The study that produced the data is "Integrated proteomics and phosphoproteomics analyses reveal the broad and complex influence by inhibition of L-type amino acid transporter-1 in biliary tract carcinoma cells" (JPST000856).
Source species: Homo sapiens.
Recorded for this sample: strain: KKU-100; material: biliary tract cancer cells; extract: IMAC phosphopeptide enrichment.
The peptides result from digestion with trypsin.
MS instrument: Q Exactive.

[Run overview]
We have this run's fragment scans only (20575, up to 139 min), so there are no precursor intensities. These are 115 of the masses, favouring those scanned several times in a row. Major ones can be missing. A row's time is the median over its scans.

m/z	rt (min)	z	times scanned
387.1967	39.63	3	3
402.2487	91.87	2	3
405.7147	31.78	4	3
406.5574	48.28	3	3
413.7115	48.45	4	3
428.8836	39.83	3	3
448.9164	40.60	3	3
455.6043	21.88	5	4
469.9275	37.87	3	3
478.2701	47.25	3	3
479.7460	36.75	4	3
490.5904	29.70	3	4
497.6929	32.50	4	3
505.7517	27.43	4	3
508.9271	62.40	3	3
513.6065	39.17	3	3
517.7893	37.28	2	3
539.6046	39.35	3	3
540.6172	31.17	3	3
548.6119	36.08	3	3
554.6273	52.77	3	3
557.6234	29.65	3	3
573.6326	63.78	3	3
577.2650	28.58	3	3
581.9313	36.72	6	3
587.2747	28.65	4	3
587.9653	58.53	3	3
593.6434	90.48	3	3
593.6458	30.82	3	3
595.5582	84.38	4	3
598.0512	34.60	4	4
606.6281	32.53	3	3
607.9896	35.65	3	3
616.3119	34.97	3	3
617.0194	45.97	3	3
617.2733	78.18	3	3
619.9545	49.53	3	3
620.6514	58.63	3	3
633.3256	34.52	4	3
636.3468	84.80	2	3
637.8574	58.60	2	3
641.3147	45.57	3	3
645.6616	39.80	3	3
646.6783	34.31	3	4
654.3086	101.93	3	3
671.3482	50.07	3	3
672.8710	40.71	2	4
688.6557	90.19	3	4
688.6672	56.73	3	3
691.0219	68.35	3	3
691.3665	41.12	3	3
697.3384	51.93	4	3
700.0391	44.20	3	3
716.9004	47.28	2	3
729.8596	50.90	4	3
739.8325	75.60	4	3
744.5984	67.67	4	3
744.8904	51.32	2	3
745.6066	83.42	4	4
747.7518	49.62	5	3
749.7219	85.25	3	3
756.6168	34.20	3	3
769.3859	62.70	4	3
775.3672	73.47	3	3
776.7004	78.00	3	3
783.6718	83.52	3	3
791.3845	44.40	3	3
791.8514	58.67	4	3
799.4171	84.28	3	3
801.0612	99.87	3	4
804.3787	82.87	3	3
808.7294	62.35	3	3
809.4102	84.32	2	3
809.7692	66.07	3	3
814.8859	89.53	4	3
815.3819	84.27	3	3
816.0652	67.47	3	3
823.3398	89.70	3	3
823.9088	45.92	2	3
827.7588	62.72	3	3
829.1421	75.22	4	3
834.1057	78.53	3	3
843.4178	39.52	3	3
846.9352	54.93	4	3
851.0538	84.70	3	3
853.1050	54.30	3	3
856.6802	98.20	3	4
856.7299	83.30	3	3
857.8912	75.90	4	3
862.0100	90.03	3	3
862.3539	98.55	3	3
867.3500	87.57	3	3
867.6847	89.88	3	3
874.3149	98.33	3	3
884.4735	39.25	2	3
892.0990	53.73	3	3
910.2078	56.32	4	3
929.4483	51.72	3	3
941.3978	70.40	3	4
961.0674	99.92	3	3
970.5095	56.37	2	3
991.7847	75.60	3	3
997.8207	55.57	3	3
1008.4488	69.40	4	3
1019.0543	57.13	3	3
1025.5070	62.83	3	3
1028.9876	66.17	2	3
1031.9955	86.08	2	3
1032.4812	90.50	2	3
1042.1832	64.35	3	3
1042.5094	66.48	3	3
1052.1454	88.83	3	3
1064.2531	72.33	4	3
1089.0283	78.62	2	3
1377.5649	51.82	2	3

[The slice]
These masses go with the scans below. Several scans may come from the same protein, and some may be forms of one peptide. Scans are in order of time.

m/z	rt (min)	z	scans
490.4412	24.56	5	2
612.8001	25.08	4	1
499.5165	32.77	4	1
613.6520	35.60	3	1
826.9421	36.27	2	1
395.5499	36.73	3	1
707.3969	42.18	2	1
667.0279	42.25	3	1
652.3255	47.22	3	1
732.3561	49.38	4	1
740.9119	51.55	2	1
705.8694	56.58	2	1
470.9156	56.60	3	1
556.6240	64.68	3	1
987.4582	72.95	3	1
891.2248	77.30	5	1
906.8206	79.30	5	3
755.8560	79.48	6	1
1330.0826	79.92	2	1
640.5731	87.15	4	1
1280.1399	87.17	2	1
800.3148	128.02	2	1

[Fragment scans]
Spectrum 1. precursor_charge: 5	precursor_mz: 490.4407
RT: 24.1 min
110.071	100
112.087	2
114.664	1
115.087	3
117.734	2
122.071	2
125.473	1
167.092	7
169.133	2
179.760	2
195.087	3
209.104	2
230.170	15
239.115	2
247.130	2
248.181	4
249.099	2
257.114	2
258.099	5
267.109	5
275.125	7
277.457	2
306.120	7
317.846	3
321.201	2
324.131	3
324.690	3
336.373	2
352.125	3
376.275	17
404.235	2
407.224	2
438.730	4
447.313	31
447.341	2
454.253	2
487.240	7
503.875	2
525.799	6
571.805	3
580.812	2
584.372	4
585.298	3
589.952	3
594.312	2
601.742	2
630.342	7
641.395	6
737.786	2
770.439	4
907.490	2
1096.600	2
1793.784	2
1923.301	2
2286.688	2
Fragment matches:
| m/z | ion |
|---|---|
| 376.275 | y1 +K(tmt) |
| 447.313 | y2 +A |
| 584.372 | y3 +H |
| 641.395 | y4 +G |
| 321.201 | y4^2 |
| 770.439 | y5 +E |
| 907.490 | y6 +H |
| 454.253 | y6^2 |
| 404.235 | b2 +(tmt)-SS |
| 630.342 | b4-17 |
| 487.240 | b7-98^2 |
| 585.298 | b9-98^2 |
| 167.092 | internal GH-28 |
| 195.087 | internal GH |
| 209.104 | internal HA |
| 239.115 | internal HE-28 |
| 247.130 | internal HH-28 |
| 249.099 | internal HE-18 |
| 267.109 | internal HE |
| 275.125 | internal HH |
| 306.120 | internal HEG-18 |
| 324.131 | internal HEG |
| 110.071 | immonium H |
| 112.087 | immonium R-17 |
| 230.170 | tag ion |
Ranked matches:
1) (tmt)-SSSRPC(cam)S(ph)PVHHHEGHAK(tmt) 95%
From: Ubiquitin carboxyl-terminal hydrolase 20 (USP20, Q9Y2K6)

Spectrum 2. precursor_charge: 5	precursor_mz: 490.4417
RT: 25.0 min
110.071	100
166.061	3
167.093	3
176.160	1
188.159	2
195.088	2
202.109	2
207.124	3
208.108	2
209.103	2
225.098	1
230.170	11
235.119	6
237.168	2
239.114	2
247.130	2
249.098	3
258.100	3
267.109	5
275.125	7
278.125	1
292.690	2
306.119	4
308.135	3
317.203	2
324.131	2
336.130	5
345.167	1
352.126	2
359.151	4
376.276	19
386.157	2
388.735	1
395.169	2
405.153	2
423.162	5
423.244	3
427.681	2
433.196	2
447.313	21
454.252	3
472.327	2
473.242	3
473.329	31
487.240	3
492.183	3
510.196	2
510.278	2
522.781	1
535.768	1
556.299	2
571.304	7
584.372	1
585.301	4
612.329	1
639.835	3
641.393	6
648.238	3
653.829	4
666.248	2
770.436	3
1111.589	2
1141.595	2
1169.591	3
The same precursor as scan 1. The peaks in common include scan 1's y1, y2, y3, y4, y5 and y6^2.
Fragment matches:
| m/z | ion |
|---|---|
| 376.276 | y1 +K(tmt) |
| 447.313 | y2 +A |
| 584.372 | y3 +H |
| 292.690 | y3^2 |
| 641.393 | y4 +G |
| 770.436 | y5 +E |
| 454.252 | y6^2 +H |
| 522.781 | y7^2 +H |
| 317.203 | b1 +(tmt)-S |
| 487.240 | b7-98^2 |
| 535.768 | b8-98^2 |
| 1169.591 | b9-98 |
| 585.301 | b9-98^2 |
| 653.829 | b10-98^2 |
| 167.093 | internal GH-28 |
| 195.088 | internal GH |
| 209.103 | internal HA |
| 239.114 | internal HE-28 |
| 247.130 | internal HH-28 |
| 249.098 | internal HE-18 |
| 267.109 | internal HE |
| 275.125 | internal HH |
| 306.119 | internal HEG-18 |
| 324.131 | internal HEG |
| 395.169 | internal EGHA |
| 110.071 | immonium H |
| 230.170 | tag ion |
Ranked matches:
1) (tmt)-SSSRPC(cam)S(ph)PVHHHEGHAK(tmt) 75%
2) (tmt)-SSS(ph)RPC(cam)SPVHHHEGHAK(tmt) 10%
3) (tmt)-SS(ph)SRPC(cam)SPVHHHEGHAK(tmt) 10%
The doubt is over which residue is modified.
From: Ubiquitin carboxyl-terminal hydrolase 20 (USP20, Q9Y2K6)

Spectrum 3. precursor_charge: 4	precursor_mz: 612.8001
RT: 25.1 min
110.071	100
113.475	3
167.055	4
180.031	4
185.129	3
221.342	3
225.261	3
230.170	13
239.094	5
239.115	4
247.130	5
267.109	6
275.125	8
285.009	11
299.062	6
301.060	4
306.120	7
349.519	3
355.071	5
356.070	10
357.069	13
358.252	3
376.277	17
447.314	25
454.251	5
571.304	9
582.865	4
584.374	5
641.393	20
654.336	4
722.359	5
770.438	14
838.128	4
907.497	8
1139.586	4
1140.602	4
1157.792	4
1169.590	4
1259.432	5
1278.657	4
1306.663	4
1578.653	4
Same neutral mass as scan 1, at another charge. Shared peaks include scan 1's y1, y2, y3, y4, y5, y6 and y6^2.
Fragment matches:
| m/z | ion |
|---|---|
| 376.277 | y1 +K(tmt) |
| 447.314 | y2 +A |
| 584.374 | y3 +H |
| 641.393 | y4 +G |
| 770.438 | y5 +E |
| 907.497 | y6 +H |
| 454.251 | y6^2 |
| 1169.590 | b9-98 |
| 1306.663 | b10-98 |
| 722.359 | b11-98^2 |
| 239.115 | internal HE-28 |
| 247.130 | internal HH-28 |
| 267.109 | internal HE |
| 275.125 | internal HH |
| 110.071 | immonium H |
| 230.170 | tag ion |
Ranked matches:
1) (tmt)-SSSRPC(cam)S(ph)PVHHHEGHAK(tmt) 65%
2) (tmt)-S(ph)SSRPC(cam)SPVHHHEGHAK(tmt) 10%
3) (tmt)-SSS(ph)RPC(cam)SPVHHHEGHAK(tmt) 10%
4) (tmt)-SS(ph)SRPC(cam)SPVHHHEGHAK(tmt) 10%
The doubt is over which residue is modified.
From: Ubiquitin carboxyl-terminal hydrolase 20 (USP20, Q9Y2K6)

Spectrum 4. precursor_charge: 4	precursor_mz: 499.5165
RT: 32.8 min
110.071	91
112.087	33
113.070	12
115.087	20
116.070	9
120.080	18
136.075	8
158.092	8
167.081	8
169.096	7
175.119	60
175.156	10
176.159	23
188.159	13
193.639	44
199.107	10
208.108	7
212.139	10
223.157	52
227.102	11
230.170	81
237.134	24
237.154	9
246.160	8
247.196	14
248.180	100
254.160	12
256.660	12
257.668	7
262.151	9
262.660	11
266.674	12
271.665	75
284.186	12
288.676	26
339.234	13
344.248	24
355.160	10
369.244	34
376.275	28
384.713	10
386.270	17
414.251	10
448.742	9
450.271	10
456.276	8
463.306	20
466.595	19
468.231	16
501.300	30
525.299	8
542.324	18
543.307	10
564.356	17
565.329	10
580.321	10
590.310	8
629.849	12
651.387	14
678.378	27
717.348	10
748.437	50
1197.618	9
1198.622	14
Fragment matches:
| m/z | ion |
|---|---|
| 376.275 | y1 +K(tmt) |
| 463.306 | y2 +S |
| 564.356 | y3 +T |
| 651.387 | y4 +S |
| 748.437 | y5 +P |
| 501.300 | y7^2 +PR |
| 565.329 | y8^2 +Q |
| 629.849 | y9^2 +E |
| 678.378 | y10^2 +P |
| 386.270 | b1 +(tmt)-R |
| 193.639 | b1^2 |
| 237.154 | b2^2 +S |
| 456.276 | b2-17 |
| 542.324 | b3-98 |
| 271.665 | b3-98^2 |
| 384.713 | b5-98^2 |
| 448.742 | b6-98^2 |
| 355.160 | internal PEQ |
| 112.087 | immonium R-17 |
| 230.170 | tag ion |
Ranked matches:
1) (tmt)-RSS(ph)PEQPRPSTSK(tmt) 99%
From: Protein PML (PML, P29590)

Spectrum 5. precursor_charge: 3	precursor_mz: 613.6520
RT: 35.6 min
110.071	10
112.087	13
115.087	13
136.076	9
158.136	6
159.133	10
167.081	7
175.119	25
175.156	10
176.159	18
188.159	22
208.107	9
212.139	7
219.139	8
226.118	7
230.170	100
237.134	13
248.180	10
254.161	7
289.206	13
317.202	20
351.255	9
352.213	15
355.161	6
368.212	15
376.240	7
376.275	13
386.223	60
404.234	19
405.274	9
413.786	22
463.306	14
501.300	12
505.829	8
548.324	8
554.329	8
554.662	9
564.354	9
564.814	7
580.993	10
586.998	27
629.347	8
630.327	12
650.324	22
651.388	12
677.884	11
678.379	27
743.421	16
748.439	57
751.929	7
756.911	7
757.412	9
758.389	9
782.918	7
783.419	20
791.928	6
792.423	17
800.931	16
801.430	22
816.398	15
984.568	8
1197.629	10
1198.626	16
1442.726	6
Relative to scan 4, the neutral mass is about 156.10 Da lighter. Shared peaks include that scan's y1, y2, y3, y4, y5, y7^2 and y10^2.
Fragment matches:
| m/z | ion |
|---|---|
| 376.275 | y1 +K(tmt) |
| 463.306 | y2 +S |
| 564.354 | y3 +T |
| 651.388 | y4 +S |
| 748.439 | y5 +P |
| 501.300 | y7^2 +PR |
| 678.379 | y10^2 +PEQ |
| 317.202 | b1 +(tmt)-S |
| 984.568 | y7-17 |
| 386.223 | b2-98 |
| 289.206 | a1 |
| 580.993 | parent-98^3 |
| 355.161 | internal PEQ |
| 112.087 | immonium R-17 |
| 230.170 | tag ion |
Ranked matches:
1) (tmt)-SS(ph)PEQPRPSTSK(tmt) 98%
From: Protein PML (PML, P29590)

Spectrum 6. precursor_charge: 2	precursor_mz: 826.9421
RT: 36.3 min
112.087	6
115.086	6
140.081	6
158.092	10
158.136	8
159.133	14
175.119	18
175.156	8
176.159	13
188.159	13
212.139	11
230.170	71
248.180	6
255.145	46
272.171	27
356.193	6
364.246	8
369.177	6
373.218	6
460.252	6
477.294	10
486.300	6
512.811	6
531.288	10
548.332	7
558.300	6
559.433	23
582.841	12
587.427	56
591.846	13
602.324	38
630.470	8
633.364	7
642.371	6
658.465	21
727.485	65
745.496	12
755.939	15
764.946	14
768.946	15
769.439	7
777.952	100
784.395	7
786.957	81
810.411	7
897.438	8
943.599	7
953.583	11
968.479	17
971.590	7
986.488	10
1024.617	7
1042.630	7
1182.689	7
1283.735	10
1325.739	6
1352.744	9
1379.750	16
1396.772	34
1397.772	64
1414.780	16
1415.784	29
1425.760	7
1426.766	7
Fragment matches:
| m/z | ion |
|---|---|
| 175.119 | y1 +R |
| 272.171 | y2 +P |
| 373.218 | y3 +T |
| 460.252 | y4 +S |
| 531.288 | y5 +A |
| 602.324 | y6 +A |
| 587.427 | b1 +(tmt)-K(tmt) |
| 658.465 | b2 +A |
| 158.092 | y1-17 |
| 255.145 | y2-17 |
| 356.193 | y3-17 |
| 810.411 | y8-18 |
| 897.438 | y9-98 |
| 968.479 | y10-98 |
| 727.485 | b3-98 |
| 953.583 | b5-98 |
| 477.294 | b5-98^2 |
| 1024.617 | b6-98 |
| 512.811 | b6-98^2 |
| 548.332 | b7-98^2 |
| 1182.689 | b8-98 |
| 591.846 | b8-98^2 |
| 1283.735 | b9-98 |
| 642.371 | b9-98^2 |
| 559.433 | a1 |
| 630.470 | a2 |
| 777.952 | parent-98^2 |
| 369.177 | internal PEAA |
| 112.087 | immonium R-17 |
| 230.170 | tag ion |
Ranked matches:
1) (tmt)-K(tmt)AS(ph)PEAASTPR 99%
From: Protein PML (PML, P29590)

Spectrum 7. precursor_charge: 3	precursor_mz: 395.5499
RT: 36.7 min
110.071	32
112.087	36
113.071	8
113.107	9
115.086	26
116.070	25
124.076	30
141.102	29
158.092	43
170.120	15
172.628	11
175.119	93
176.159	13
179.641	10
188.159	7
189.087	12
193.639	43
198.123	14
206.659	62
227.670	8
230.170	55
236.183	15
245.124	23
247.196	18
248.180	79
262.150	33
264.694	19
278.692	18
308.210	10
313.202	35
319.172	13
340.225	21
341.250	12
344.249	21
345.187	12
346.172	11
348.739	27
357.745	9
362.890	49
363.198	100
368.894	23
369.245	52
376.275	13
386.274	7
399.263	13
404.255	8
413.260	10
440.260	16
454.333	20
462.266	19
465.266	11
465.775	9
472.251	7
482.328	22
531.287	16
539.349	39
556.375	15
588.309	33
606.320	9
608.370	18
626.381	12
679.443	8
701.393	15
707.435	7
Fragment matches:
| m/z | ion |
|---|---|
| 175.119 | y1 +R |
| 262.150 | y2 +S |
| 363.198 | y3 +T |
| 462.266 | y4 +V |
| 386.274 | b1 +(tmt)-R |
| 193.639 | b1^2 |
| 556.375 | b3 +IG |
| 278.692 | b3^2 |
| 158.092 | y1-17 |
| 245.124 | y2-17 |
| 345.187 | y3-18 |
| 346.172 | y3-17 |
| 531.287 | y5-98 |
| 588.309 | y6-98 |
| 701.393 | y7-98 |
| 482.328 | b2-17 |
| 539.349 | b3-17 |
| 313.202 | b4-98^2 |
| 413.260 | b6-98^2 |
| 362.890 | parent-98^3 |
| 189.087 | internal TS |
| 112.087 | immonium R-17 |
| 230.170 | tag ion |
Ranked matches:
1) (tmt)-RIGS(ph)VTSR 98%
From: Plakophilin-4 (PKP4, Q99569)

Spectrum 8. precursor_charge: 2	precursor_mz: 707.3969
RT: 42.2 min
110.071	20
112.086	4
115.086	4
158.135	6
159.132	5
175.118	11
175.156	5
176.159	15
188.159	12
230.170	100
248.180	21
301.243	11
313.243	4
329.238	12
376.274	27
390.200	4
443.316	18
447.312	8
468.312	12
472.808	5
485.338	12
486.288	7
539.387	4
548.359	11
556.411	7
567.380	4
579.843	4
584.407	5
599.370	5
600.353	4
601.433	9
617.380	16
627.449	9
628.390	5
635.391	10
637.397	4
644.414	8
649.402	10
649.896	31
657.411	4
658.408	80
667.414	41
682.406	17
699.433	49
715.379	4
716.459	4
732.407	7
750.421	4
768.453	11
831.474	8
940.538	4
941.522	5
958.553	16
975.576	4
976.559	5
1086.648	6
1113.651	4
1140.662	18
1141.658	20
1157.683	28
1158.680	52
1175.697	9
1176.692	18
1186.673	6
Fragment matches:
| m/z | ion |
|---|---|
| 376.274 | y1 +K(tmt) |
| 447.312 | y2 +A |
| 548.359 | y3 +T |
| 329.238 | b1 +(tmt)-V |
| 485.338 | b2 +R |
| 584.407 | b3 +V |
| 699.433 | b4 +D |
| 617.380 | y4-98 |
| 732.407 | y5-98 |
| 831.474 | y6-98 |
| 468.312 | b2-17 |
| 567.380 | b3-17 |
| 682.406 | b4-17 |
| 768.453 | b5-98 |
| 940.538 | b7-98 |
| 301.243 | a1 |
| 556.411 | a3 |
| 658.408 | parent-98^2 |
| 112.086 | immonium R-17 |
| 230.170 | tag ion |
Ranked matches:
1) (tmt)-VRVDS(ph)TAK(tmt) 95%
From: T-complex protein 1 subunit beta (CCT2, P78371)

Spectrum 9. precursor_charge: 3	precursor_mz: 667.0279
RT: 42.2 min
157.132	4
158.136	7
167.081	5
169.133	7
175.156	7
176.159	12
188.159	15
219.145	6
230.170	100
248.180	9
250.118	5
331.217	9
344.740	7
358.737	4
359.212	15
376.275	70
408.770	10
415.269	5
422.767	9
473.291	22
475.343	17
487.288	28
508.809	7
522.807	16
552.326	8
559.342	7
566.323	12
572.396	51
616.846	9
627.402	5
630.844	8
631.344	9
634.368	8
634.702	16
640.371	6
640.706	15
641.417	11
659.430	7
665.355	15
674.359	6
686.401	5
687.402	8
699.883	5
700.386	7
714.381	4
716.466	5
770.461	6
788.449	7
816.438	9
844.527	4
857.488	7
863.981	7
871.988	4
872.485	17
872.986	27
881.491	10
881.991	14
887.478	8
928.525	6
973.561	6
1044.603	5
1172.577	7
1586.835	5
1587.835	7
Fragment matches:
| m/z | ion |
|---|---|
| 376.275 | y1 +K(tmt) |
| 475.343 | y2 +V |
| 572.396 | y3 +P |
| 359.212 | b1 +(tmt)-E |
| 716.466 | b2 +K(tmt) |
| 358.737 | b2^2 |
| 844.527 | b3 +Q |
| 422.767 | b3^2 |
| 973.561 | b4 +E |
| 487.288 | b4^2 |
| 1044.603 | b5 +A |
| 522.807 | b5^2 |
| 566.323 | b6^2 +S |
| 630.844 | b7^2 +E |
| 641.417 | y4-98 |
| 770.461 | y5-98 |
| 857.488 | y6-98 |
| 928.525 | y7-98 |
| 665.355 | b8-98^2 |
| 331.217 | a1 |
| 634.368 | parent-98^3 |
| 686.401 | internal K(tmt)QEA |
| 230.170 | tag ion |
| 631.344 | b7^2 iso1 |
| 634.702 | parent-98^3 iso1 |
Ranked matches:
1) (tmt)-EK(tmt)QEASES(ph)PVK(tmt) 98%
From: Forkhead box protein K2 (FOXK2, Q01167)

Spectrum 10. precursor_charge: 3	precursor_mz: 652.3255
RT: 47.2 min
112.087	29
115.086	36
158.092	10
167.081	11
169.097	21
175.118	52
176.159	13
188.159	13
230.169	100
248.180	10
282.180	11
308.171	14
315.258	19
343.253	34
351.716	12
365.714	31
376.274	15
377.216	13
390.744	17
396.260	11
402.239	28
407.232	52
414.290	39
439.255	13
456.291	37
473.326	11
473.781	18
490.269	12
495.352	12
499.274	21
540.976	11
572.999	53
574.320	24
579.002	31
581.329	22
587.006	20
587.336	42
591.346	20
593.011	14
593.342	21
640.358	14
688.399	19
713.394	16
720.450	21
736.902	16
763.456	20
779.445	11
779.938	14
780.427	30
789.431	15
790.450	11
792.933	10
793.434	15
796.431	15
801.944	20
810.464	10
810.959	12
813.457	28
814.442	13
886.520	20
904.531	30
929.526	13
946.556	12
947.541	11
Fragment matches:
| m/z | ion |
|---|---|
| 175.118 | y1 +R |
| 456.291 | y4 +PAL |
| 390.744 | y7^2 +PAR |
| 343.253 | b1 +(tmt)-L |
| 414.290 | b2 +A |
| 574.320 | b3 +C(cam) |
| 365.714 | b4^2 +R |
| 158.092 | y1-17 |
| 763.456 | y7-17 |
| 946.556 | y9-98 |
| 473.781 | y9-98^2 |
| 713.394 | b4-17 |
| 813.457 | b5-98 |
| 407.232 | b5-98^2 |
| 315.258 | a1 |
| 282.180 | internal PAL |
| 112.087 | immonium R-17 |
| 230.169 | tag ion |
Ranked matches:
1) (tmt)-LAC(cam)RT(ph)PS(ph)PARPALR 99%
From: DNA replication factor Cdt1 (CDT1, Q9H211)

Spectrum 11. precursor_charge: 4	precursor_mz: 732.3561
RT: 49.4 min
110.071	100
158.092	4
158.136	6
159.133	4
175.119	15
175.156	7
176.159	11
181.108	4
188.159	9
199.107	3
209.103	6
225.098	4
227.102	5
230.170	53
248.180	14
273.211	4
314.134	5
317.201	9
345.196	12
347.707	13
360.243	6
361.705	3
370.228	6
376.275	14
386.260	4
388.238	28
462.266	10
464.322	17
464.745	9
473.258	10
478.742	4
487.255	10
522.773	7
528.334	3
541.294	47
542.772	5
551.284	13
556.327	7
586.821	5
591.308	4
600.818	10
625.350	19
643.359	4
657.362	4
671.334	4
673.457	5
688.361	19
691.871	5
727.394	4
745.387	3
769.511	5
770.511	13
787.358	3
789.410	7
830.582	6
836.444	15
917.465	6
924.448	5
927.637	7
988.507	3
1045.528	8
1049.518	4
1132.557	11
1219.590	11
Fragment matches:
| m/z | ion |
|---|---|
| 175.119 | y1 +R |
| 462.266 | y4 +SLS |
| 591.308 | y5 +E |
| 688.361 | y6 +P |
| 789.410 | y7 +T |
| 917.465 | y8 +Q |
| 988.507 | y9 +A |
| 1045.528 | y10 +G |
| 1132.557 | y11 +S |
| 1219.590 | y12 +S |
| 317.201 | b1 +(tmt)-S |
| 388.238 | b2 +A |
| 556.327 | b4 +PA |
| 158.092 | y1-17 |
| 671.334 | y6-17 |
| 370.228 | b2-18 |
| 625.350 | b5-98 |
| 836.444 | b7-98 |
| 487.255 | b8-98^2 |
| 522.773 | b9-98^2 |
| 551.284 | b10-98^2 |
| 600.818 | b11-98^2 |
| 657.362 | b12-98^2 |
| 360.243 | a2 |
| 528.334 | a4 |
| 181.108 | internal HA-28 |
| 199.107 | internal TP |
| 209.103 | internal HA |
| 225.098 | internal HS |
| 227.102 | internal PE |
| 314.134 | internal PES |
| 110.071 | immonium H |
| 230.170 | tag ion |
Ranked matches:
1) (tmt)-SAPAS(ph)PNHAGVLSAHSSGAQTPESLSR with an M+1 precursor 99%
From: Forkhead box protein K2 (FOXK2, Q01167)

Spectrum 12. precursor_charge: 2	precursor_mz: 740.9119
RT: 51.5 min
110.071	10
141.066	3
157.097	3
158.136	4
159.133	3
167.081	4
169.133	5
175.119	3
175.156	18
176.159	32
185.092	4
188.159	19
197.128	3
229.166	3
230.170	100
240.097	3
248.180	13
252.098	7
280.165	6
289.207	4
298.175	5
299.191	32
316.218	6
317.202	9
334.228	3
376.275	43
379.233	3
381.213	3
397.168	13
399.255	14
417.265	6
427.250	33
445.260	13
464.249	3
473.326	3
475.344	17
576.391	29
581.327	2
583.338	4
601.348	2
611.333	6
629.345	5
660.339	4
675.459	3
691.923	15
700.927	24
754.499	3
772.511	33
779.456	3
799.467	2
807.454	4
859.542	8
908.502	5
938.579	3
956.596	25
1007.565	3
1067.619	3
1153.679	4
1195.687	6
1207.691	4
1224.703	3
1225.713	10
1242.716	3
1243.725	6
Fragment matches:
| m/z | ion |
|---|---|
| 376.275 | y1 +K(tmt) |
| 475.344 | y2 +V |
| 576.391 | y3 +T |
| 675.459 | y4 +V |
| 772.511 | y5 +P |
| 859.542 | y6 +S |
| 956.596 | y7 +P |
| 397.168 | b1 +(tmt)-S(ph) |
| 754.499 | y5-18 |
| 938.579 | y7-18 |
| 1067.619 | y8-17 |
| 427.250 | b2-98 |
| 611.333 | b4-98 |
| 807.454 | b6-98 |
| 908.502 | b7-98 |
| 1007.565 | b8-98 |
| 691.923 | parent-98^2 |
| 280.165 | internal PVT-18 |
| 298.175 | internal PVT |
| 381.213 | internal PSPV |
| 581.327 | internal PSPVTV |
| 230.170 | tag ion |
Ranked matches:
1) (tmt)-S(ph)QPSPVTVK(tmt) 98%
From: Tetratricopeptide repeat protein 28 (TTC28, Q96AY4)

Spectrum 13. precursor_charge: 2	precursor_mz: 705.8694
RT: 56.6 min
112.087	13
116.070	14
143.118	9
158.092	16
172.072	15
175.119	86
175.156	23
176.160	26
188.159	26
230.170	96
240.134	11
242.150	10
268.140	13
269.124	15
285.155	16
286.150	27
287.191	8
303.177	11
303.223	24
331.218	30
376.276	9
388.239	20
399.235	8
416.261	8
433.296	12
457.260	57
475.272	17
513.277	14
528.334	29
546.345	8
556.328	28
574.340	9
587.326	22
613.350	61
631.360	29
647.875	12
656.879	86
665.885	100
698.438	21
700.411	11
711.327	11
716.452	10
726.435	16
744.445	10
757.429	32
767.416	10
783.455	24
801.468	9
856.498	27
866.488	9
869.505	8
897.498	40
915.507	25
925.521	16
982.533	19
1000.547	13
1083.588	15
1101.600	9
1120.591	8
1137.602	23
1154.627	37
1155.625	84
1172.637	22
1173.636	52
Fragment matches:
| m/z | ion |
|---|---|
| 175.119 | y1 +R |
| 303.177 | y2 +Q |
| 416.261 | y3 +L |
| 587.326 | y5 +GN |
| 700.411 | y6 +I |
| 757.429 | y7 +G |
| 856.498 | y8 +V |
| 331.218 | b1 +(tmt)-T |
| 388.239 | b2 +G |
| 711.327 | b5 +S(ph)VG |
| 158.092 | y1-17 |
| 286.150 | y2-17 |
| 399.235 | y3-17 |
| 513.277 | y4-17 |
| 925.521 | y9-98 |
| 982.533 | y10-98 |
| 457.260 | b3-98 |
| 556.328 | b4-98 |
| 613.350 | b5-98 |
| 726.435 | b6-98 |
| 783.455 | b7-98 |
| 897.498 | b8-98 |
| 303.223 | a1 |
| 656.879 | parent-98^2 |
| 172.072 | internal GN |
| 242.150 | internal LQ |
| 285.155 | internal IGN |
| 112.087 | immonium R-17 |
| 230.170 | tag ion |
Ranked matches:
1) (tmt)-TGS(ph)VGIGNLQR 99%
From: Plakophilin-4 (PKP4, Q99569)

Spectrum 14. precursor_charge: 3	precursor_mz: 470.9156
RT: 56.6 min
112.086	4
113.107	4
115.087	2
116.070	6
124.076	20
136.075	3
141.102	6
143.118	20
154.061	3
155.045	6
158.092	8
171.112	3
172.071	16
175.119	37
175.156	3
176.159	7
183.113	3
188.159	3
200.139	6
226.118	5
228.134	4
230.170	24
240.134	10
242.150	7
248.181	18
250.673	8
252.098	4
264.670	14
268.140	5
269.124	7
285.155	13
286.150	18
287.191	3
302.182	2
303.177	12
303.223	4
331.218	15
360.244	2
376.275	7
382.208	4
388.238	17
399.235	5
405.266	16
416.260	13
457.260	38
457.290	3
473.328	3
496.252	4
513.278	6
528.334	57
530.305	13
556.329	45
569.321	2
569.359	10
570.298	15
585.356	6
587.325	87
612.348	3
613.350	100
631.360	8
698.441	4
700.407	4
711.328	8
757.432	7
Same neutral mass as scan 13, in a different charge state and at about the same time. Shared peaks include scan 13's b2, b5, y1, y2, y3, y5, y6 and y7.
Fragment matches:
| m/z | ion |
|---|---|
| 175.119 | y1 +R |
| 303.177 | y2 +Q |
| 416.260 | y3 +L |
| 530.305 | y4 +N |
| 587.325 | y5 +G |
| 700.407 | y6 +I |
| 757.432 | y7 +G |
| 331.218 | b1 +(tmt)-T |
| 388.238 | b2 +G |
| 711.328 | b5 +S(ph)VG |
| 158.092 | y1-17 |
| 286.150 | y2-17 |
| 399.235 | y3-17 |
| 513.278 | y4-17 |
| 570.298 | y5-17 |
| 457.260 | b3-98 |
| 556.329 | b4-98 |
| 613.350 | b5-98 |
| 303.223 | a1 |
| 360.244 | a2 |
| 143.118 | internal GI-28 |
| 171.112 | internal GI |
| 172.071 | internal GN |
| 200.139 | internal NL-28 |
| 228.134 | internal NL |
| 242.150 | internal LQ |
| 285.155 | internal IGN |
| 112.086 | immonium R-17 |
| 230.170 | tag ion |
Ranked matches:
1) (tmt)-TGS(ph)VGIGNLQR 99%
From: Plakophilin-4 (PKP4, Q99569)

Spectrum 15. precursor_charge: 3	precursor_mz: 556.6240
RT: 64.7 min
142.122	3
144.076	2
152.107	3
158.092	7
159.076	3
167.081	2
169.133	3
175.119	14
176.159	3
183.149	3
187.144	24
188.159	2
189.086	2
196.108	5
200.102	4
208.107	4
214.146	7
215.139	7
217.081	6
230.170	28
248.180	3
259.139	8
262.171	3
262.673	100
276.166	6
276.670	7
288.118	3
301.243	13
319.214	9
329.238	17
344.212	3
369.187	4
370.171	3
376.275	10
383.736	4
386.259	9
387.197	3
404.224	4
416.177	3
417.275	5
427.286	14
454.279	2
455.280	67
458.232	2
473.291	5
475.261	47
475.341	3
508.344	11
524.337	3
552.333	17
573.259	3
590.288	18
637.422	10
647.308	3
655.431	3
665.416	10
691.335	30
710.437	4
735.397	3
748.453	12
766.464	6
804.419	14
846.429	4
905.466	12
Fragment matches:
| m/z | ion |
|---|---|
| 175.119 | y1 +R |
| 276.166 | y2 +T |
| 404.224 | y3 +Q |
| 475.261 | y4 +A |
| 590.288 | y5 +D |
| 691.335 | y6 +T |
| 804.419 | y7 +L |
| 905.466 | y8 +T |
| 329.238 | b1 +(tmt)-V |
| 386.259 | b2 +G |
| 158.092 | y1-17 |
| 259.139 | y2-17 |
| 387.197 | y3-17 |
| 458.232 | y4-17 |
| 573.259 | y5-17 |
| 455.280 | b3-98 |
| 552.333 | b4-98 |
| 665.416 | b5-98 |
| 766.464 | b6-98 |
| 846.429 | b6-18 |
| 301.243 | a1 |
| 187.144 | internal LT-28 |
| 189.086 | internal TD-28 |
| 200.102 | internal AQ |
| 215.139 | internal LT |
| 217.081 | internal TD |
| 288.118 | internal TDA |
| 416.177 | internal TDAQ |
| 230.170 | tag ion |
Ranked matches:
1) (tmt)-VGS(ph)PLTLTDAQTR 99%
From: Plakophilin-4 (PKP4, Q99569)

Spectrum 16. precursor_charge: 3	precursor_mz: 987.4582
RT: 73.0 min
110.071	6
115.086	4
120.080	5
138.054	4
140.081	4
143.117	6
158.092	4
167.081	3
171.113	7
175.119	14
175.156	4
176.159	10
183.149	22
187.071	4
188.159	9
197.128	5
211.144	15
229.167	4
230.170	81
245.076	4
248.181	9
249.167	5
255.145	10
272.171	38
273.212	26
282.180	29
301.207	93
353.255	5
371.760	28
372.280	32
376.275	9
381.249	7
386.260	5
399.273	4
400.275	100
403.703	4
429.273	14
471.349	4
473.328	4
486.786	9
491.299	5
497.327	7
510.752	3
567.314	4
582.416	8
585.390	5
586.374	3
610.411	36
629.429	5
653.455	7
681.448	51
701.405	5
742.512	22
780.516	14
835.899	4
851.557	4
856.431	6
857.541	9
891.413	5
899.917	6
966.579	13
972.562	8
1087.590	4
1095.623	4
Fragment matches:
| m/z | ion |
|---|---|
| 175.119 | y1 +R |
| 272.171 | y2 +P |
| 629.429 | y3 +K(tmt) |
| 742.512 | y4 +L |
| 371.760 | y4^2 |
| 857.541 | y5 +D |
| 429.273 | y5^2 |
| 972.562 | y6 +D |
| 486.786 | y6^2 |
| 1087.590 | y7 +D |
| 301.207 | b1 +(tmt)-A |
| 400.275 | b2 +V |
| 497.327 | b3 +P |
| 610.411 | b4 +I |
| 681.448 | b5 +A |
| 780.516 | b6 +V |
| 851.557 | b7 +A |
| 966.579 | b8 +D |
| 1095.623 | b9 +E |
| 158.092 | y1-17 |
| 255.145 | y2-17 |
| 273.212 | a1 |
| 372.280 | a2 |
| 582.416 | a4 |
| 653.455 | a5 |
| 143.117 | internal AV-28 |
| 171.113 | internal AV |
| 183.149 | internal PI-28 |
| 187.071 | internal AD |
| 197.128 | internal VP |
| 211.144 | internal PI |
| 245.076 | internal DE |
| 282.180 | internal PIA |
| 381.249 | internal VPIA |
| 471.349 | internal LK(tmt) |
| 567.314 | internal PIAVAD |
| 586.374 | internal DLK(tmt) |
| 701.405 | internal DDLK(tmt) |
| 230.170 | tag ion |
Ranked matches:
1) (tmt)-AVPIAVADEGES(ph)ES(ph)EDDDLK(tmt)PR 99%
From: Ubiquitin carboxyl-terminal hydrolase 20 (USP20, Q9Y2K6)

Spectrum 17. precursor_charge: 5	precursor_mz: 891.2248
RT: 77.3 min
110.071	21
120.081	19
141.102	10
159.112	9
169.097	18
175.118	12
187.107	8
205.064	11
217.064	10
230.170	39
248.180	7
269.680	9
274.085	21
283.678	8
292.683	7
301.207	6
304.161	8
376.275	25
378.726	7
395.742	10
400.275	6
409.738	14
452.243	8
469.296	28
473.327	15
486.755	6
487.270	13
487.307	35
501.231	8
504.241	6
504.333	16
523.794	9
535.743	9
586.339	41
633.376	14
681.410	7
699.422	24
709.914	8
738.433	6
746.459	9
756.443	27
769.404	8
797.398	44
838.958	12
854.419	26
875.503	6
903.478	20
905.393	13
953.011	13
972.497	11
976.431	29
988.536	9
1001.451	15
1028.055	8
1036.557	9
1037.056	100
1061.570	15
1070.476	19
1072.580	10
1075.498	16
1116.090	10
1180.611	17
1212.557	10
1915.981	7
Fragment matches:
| m/z | ion |
|---|---|
| 175.118 | y1 +R |
| 304.161 | y2 +E |
| 504.241 | y4 +AE |
| 905.393 | y9 |
| 976.431 | y10 +A |
| 1075.498 | y11 +V |
| 1212.557 | y12 +H |
| 301.207 | b1 +(tmt)-A |
| 400.275 | b2 +V |
| 487.307 | b3 +S |
| 681.410 | b5 +PP |
| 409.738 | b6^2 +H |
| 523.794 | b8^2 +LD |
| 469.296 | b3-18 |
| 110.071 | immonium H |
| 120.081 | immonium F |
| 230.170 | tag ion |
Ranked matches:
1) (tmt)-AVSPPHLDGPPS(ph)PRS(ph)PVIGSEVFLPNSNHVASGAGEAEER with an M+2 precursor 30%
2) (tmt)-AVSPPHLDGPPS(ph)PRS(ph)PVIGSEVFLPNSN(deam)HVASGAGEAEER with an M+1 precursor 10%
3) (tmt)-AVSPPHLDGPPS(ph)PRSPVIGSEVFLPNS(ph)NHVASGAGEAEER with an M+2 precursor 10%
4) (tmt)-AVSPPHLDGPPSPRS(ph)PVIGSEVFLPNS(ph)NHVASGAGEAEER with an M+2 precursor 10%
5) other 40%
From: Protein PML (PML, P29590), if the peptide is right

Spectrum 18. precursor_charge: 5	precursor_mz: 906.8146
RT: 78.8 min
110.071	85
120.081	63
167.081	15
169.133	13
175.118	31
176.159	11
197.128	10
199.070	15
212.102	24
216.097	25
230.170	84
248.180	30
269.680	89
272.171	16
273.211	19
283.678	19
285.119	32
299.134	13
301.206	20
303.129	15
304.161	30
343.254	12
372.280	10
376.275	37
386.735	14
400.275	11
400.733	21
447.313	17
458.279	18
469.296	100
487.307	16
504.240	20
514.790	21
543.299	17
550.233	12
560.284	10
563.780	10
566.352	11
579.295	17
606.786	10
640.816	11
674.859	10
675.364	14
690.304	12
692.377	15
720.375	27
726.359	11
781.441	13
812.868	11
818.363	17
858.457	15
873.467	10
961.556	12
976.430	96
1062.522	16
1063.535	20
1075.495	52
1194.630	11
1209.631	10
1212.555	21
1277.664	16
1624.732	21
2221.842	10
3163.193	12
Fragment matches: none made
Ranked matches: no peptide assigned

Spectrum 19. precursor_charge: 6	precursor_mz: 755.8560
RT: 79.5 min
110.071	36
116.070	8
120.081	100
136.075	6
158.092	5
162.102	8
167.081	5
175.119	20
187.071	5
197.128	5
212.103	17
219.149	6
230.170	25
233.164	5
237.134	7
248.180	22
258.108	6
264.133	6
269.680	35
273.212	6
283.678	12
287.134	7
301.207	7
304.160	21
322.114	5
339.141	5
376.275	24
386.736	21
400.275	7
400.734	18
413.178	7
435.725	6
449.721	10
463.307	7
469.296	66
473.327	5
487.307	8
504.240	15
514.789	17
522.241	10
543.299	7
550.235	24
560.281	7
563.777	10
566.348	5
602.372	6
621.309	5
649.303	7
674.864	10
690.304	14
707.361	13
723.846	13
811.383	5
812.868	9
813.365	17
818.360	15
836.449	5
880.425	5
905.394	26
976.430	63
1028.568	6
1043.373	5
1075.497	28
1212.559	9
Fragment matches:
| m/z | ion |
|---|---|
| 175.119 | y1 +R |
| 304.160 | y2 +E |
| 504.240 | y4 +AE |
| 690.304 | y6 +GE |
| 818.360 | y8 +GA |
| 905.394 | y9 +S |
| 976.430 | y10 +A |
| 1075.497 | y11 +V |
| 1212.559 | y12 +H |
| 812.868 | y16^2 |
| 301.207 | b1 +(tmt)-A |
| 400.275 | b2 +V |
| 449.721 | b6^2 |
| 563.777 | b8^2 +LD |
| 158.092 | y1-17 |
| 287.134 | y2-17 |
| 469.296 | b3-98 |
| 566.348 | b4-98 |
| 880.425 | b6-18 |
| 400.734 | b6-98^2 |
| 1028.568 | b8-98 |
| 514.789 | b8-98^2 |
| 543.299 | b9-98^2 |
| 723.846 | b12-98^2 |
| 273.212 | a1 |
| 187.071 | internal GE |
| 197.128 | internal PV |
| 212.103 | internal PN |
| 237.134 | internal HV |
| 258.108 | internal AGE |
| 339.141 | internal SNH |
| 413.178 | internal PNSN |
| 550.235 | internal PNSNH |
| 560.281 | internal PPHLD |
| 649.303 | internal PNSNHV |
| 110.071 | immonium H |
| 120.081 | immonium F |
| 230.170 | tag ion |
Ranked matches:
1) (tmt)-AVS(ph)PPHLDGPPS(ph)PRS(ph)PVIGSEVFLPNSNHVASGAGEAEER 60%
2) (tmt)-AVS(ph)PPHLDGPPS(ph)PRSPVIGS(ph)EVFLPNSNHVASGAGEAEER 15%
3) (tmt)-AVS(ph)PPHLDGPPSPRS(ph)PVIGS(ph)EVFLPNSNHVASGAGEAEER 10%
4) other 15%
The doubt is over which residue is modified.
From: Protein PML (PML, P29590)

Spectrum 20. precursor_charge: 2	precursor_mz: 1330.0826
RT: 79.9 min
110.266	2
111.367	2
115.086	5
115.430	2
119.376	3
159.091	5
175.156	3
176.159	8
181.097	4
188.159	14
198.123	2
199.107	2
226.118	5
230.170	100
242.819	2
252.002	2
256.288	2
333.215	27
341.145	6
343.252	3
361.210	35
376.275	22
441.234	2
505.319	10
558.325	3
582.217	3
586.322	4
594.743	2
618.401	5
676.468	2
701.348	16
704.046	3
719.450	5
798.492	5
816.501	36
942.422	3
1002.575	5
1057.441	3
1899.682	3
Fragment matches:
| m/z | ion |
|---|---|
| 376.275 | y1 +K(tmt) |
| 505.319 | y2 +E |
| 618.401 | y3 +L |
| 719.450 | y4 +T |
| 816.501 | y5 +P |
| 1002.575 | y6 +W |
| 361.210 | b1 +(tmt)-M |
| 586.322 | b3 +PQ |
| 701.348 | b4 +D |
| 798.492 | y5-18 |
| 942.422 | b7-98 |
| 1057.441 | b8-98 |
| 333.215 | a1 |
| 558.325 | a3 |
| 181.097 | internal PT-18 |
| 198.123 | internal PQ-28 |
| 199.107 | internal PT |
| 226.118 | internal PQ |
| 341.145 | internal PQD |
| 441.234 | internal PTLE |
| 159.091 | immonium W |
| 230.170 | tag ion |
Ranked matches:
1) (tmt)-MPQDGS(ph)DDEDEEWPTLEK(tmt) 99%
From: Bystin (BYSL, Q13895)

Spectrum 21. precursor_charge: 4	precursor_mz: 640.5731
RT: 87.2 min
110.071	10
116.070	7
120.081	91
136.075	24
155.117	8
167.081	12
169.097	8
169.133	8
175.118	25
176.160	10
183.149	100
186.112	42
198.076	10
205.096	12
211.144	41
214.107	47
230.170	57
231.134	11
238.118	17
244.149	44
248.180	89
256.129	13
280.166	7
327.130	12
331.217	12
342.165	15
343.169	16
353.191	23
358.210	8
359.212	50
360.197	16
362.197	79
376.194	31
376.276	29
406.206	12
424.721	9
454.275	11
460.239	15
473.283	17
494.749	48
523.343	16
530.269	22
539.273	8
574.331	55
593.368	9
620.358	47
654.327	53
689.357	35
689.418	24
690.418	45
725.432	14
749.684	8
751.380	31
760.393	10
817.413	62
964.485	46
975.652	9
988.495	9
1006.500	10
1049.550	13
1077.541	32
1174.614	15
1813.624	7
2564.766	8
Fragment matches:
| m/z | ion |
|---|---|
| 175.118 | y1 +R |
| 360.197 | y3 +GQ |
| 473.283 | y4 +I |
| 574.331 | y5 +T |
| 689.357 | y6 +D |
| 760.393 | y7 +A |
| 817.413 | y8 +G |
| 964.485 | y9 +F |
| 1174.614 | y11 +PL |
| 359.212 | b1 +(tmt)-E |
| 343.169 | y3-17 |
| 654.327 | b4-98 |
| 751.380 | b5-98 |
| 1006.500 | b8-98 |
| 1077.541 | b9-98 |
| 331.217 | a1 |
| 238.118 | internal PAS-18 |
| 256.129 | internal PAS |
| 358.210 | internal PLF |
| 120.081 | immonium F |
| 230.170 | tag ion |
Ranked matches:
1) (tmt)-EPES(ph)PPASAPIPLFGADTIGQR 99%
From: Tetratricopeptide repeat protein 28 (TTC28, Q96AY4)

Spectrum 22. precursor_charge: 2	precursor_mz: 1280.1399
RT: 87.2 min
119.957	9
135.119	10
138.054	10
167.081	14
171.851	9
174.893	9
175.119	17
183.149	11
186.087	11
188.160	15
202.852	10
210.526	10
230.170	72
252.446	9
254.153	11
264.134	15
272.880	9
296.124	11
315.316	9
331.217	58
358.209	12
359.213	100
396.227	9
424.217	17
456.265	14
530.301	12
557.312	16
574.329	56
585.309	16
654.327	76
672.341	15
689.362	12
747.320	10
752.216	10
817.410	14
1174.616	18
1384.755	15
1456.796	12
The same neutral mass as scan 21, in a different charge state and at about the same time. A modification may sit on another residue here, which would move the fragments between the two sites. Shared peaks include that scan's b1, y1, y5, y6, y8 and y11.
Fragment matches:
| m/z | ion |
|---|---|
| 175.119 | y1 +R |
| 574.329 | y5 |
| 689.362 | y6 +D |
| 817.410 | y8 +GA |
| 1174.616 | y11 +PLF |
| 1384.755 | y13 +PI |
| 359.213 | b1 +(tmt)-E |
| 456.265 | b2 +P |
| 585.309 | b3 +E |
| 672.341 | b4 +S |
| 654.327 | b4-18 |
| 331.217 | a1 |
| 557.312 | a3 |
| 186.087 | internal GQ |
| 230.170 | tag ion |
Ranked matches:
1) (tmt)-EPESPPAS(ph)APIPLFGADTIGQR 75%
2) (tmt)-EPES(ph)PPASAPIPLFGADTIGQR 15%
The doubt is over which residue is modified.
From: Tetratricopeptide repeat protein 28 (TTC28, Q96AY4)

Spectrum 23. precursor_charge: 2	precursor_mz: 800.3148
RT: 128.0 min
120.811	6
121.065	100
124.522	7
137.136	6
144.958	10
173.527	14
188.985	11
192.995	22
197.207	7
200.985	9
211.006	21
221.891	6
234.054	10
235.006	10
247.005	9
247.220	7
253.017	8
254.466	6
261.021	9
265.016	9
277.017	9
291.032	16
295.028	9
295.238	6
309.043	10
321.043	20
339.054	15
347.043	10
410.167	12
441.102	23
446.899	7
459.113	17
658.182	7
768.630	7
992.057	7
Fragment matches: none made
Ranked matches: none found

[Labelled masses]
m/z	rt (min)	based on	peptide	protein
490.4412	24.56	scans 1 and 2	(tmt)-SSSRPC(cam)S(ph)PVHHHEGHAK(tmt)	USP20
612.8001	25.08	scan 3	(tmt)-SSSRPC(cam)S(ph)PVHHHEGHAK(tmt) (site uncertain)	USP20
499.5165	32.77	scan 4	(tmt)-RSS(ph)PEQPRPSTSK(tmt)	PML
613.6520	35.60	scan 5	(tmt)-SS(ph)PEQPRPSTSK(tmt)	PML
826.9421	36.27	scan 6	(tmt)-K(tmt)AS(ph)PEAASTPR	PML
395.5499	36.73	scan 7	(tmt)-RIGS(ph)VTSR	PKP4
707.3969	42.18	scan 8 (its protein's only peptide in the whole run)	(tmt)-VRVDS(ph)TAK(tmt)	CCT2 (rests on one peptide)
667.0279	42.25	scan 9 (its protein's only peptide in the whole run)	(tmt)-EK(tmt)QEASES(ph)PVK(tmt)	FOXK2 (rests on one peptide)
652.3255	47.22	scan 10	(tmt)-LAC(cam)RT(ph)PS(ph)PARPALR	CDT1
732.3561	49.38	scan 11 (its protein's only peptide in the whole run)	(tmt)-SAPAS(ph)PNHAGVLSAHSSGAQTPESLSR with an M+1 precursor	FOXK2 (rests on one peptide)
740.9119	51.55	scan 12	(tmt)-S(ph)QPSPVTVK(tmt)	TTC28
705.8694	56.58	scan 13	(tmt)-TGS(ph)VGIGNLQR	PKP4
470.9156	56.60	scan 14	(tmt)-TGS(ph)VGIGNLQR	PKP4
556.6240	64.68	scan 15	(tmt)-VGS(ph)PLTLTDAQTR	PKP4
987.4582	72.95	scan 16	(tmt)-AVPIAVADEGES(ph)ES(ph)EDDDLK(tmt)PR	USP20
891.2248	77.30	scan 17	(tmt)-AVSPPHLDGPPS(ph)PRS(ph)PVIGSEVFLPNSNHVASGAGEAEER with an M+2 precursor (only a guess)	PML, if the peptide is right
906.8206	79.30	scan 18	unassigned	-
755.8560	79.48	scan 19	(tmt)-AVS(ph)PPHLDGPPS(ph)PRS(ph)PVIGSEVFLPNSNHVASGAGEAEER (site uncertain)	PML
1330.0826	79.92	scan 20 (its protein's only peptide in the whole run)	(tmt)-MPQDGS(ph)DDEDEEWPTLEK(tmt)	BYSL (rests on one peptide)
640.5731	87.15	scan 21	(tmt)-EPES(ph)PPASAPIPLFGADTIGQR	TTC28
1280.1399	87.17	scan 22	(tmt)-EPESPPAS(ph)APIPLFGADTIGQR (site uncertain)	TTC28
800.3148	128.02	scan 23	unassigned	-

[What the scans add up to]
- Scans 1, 2, 3 and 16: 2 peptides of Ubiquitin carboxyl-terminal hydrolase 20 (USP20, Q9Y2K6). These scans cover residues 121-142 and 388-404 of its 914 residues.
- Scans 4, 5, 6 and 19: 4 peptides of Protein PML (PML, P29590). These scans cover residues 401-411 and 503-555 of its 882 residues. Scan 17 may belong here too.
- Scans 7, 13, 14 and 15: 3 peptides of Plakophilin-4 (PKP4, Q99569). These scans cover residues 287-294, 312-324 and 445-455 of its 1192 residues.
- Scans 9 and 11: 2 peptides of Forkhead box protein K2 (FOXK2, Q01167). These scans cover residues 163-173 and 369-395 of its 660 residues.
- Scans 12, 21 and 22: 2 peptides of Tetratricopeptide repeat protein 28 (TTC28, Q96AY4). These scans cover residues 25-46 and 2224-2232 of its 2481 residues.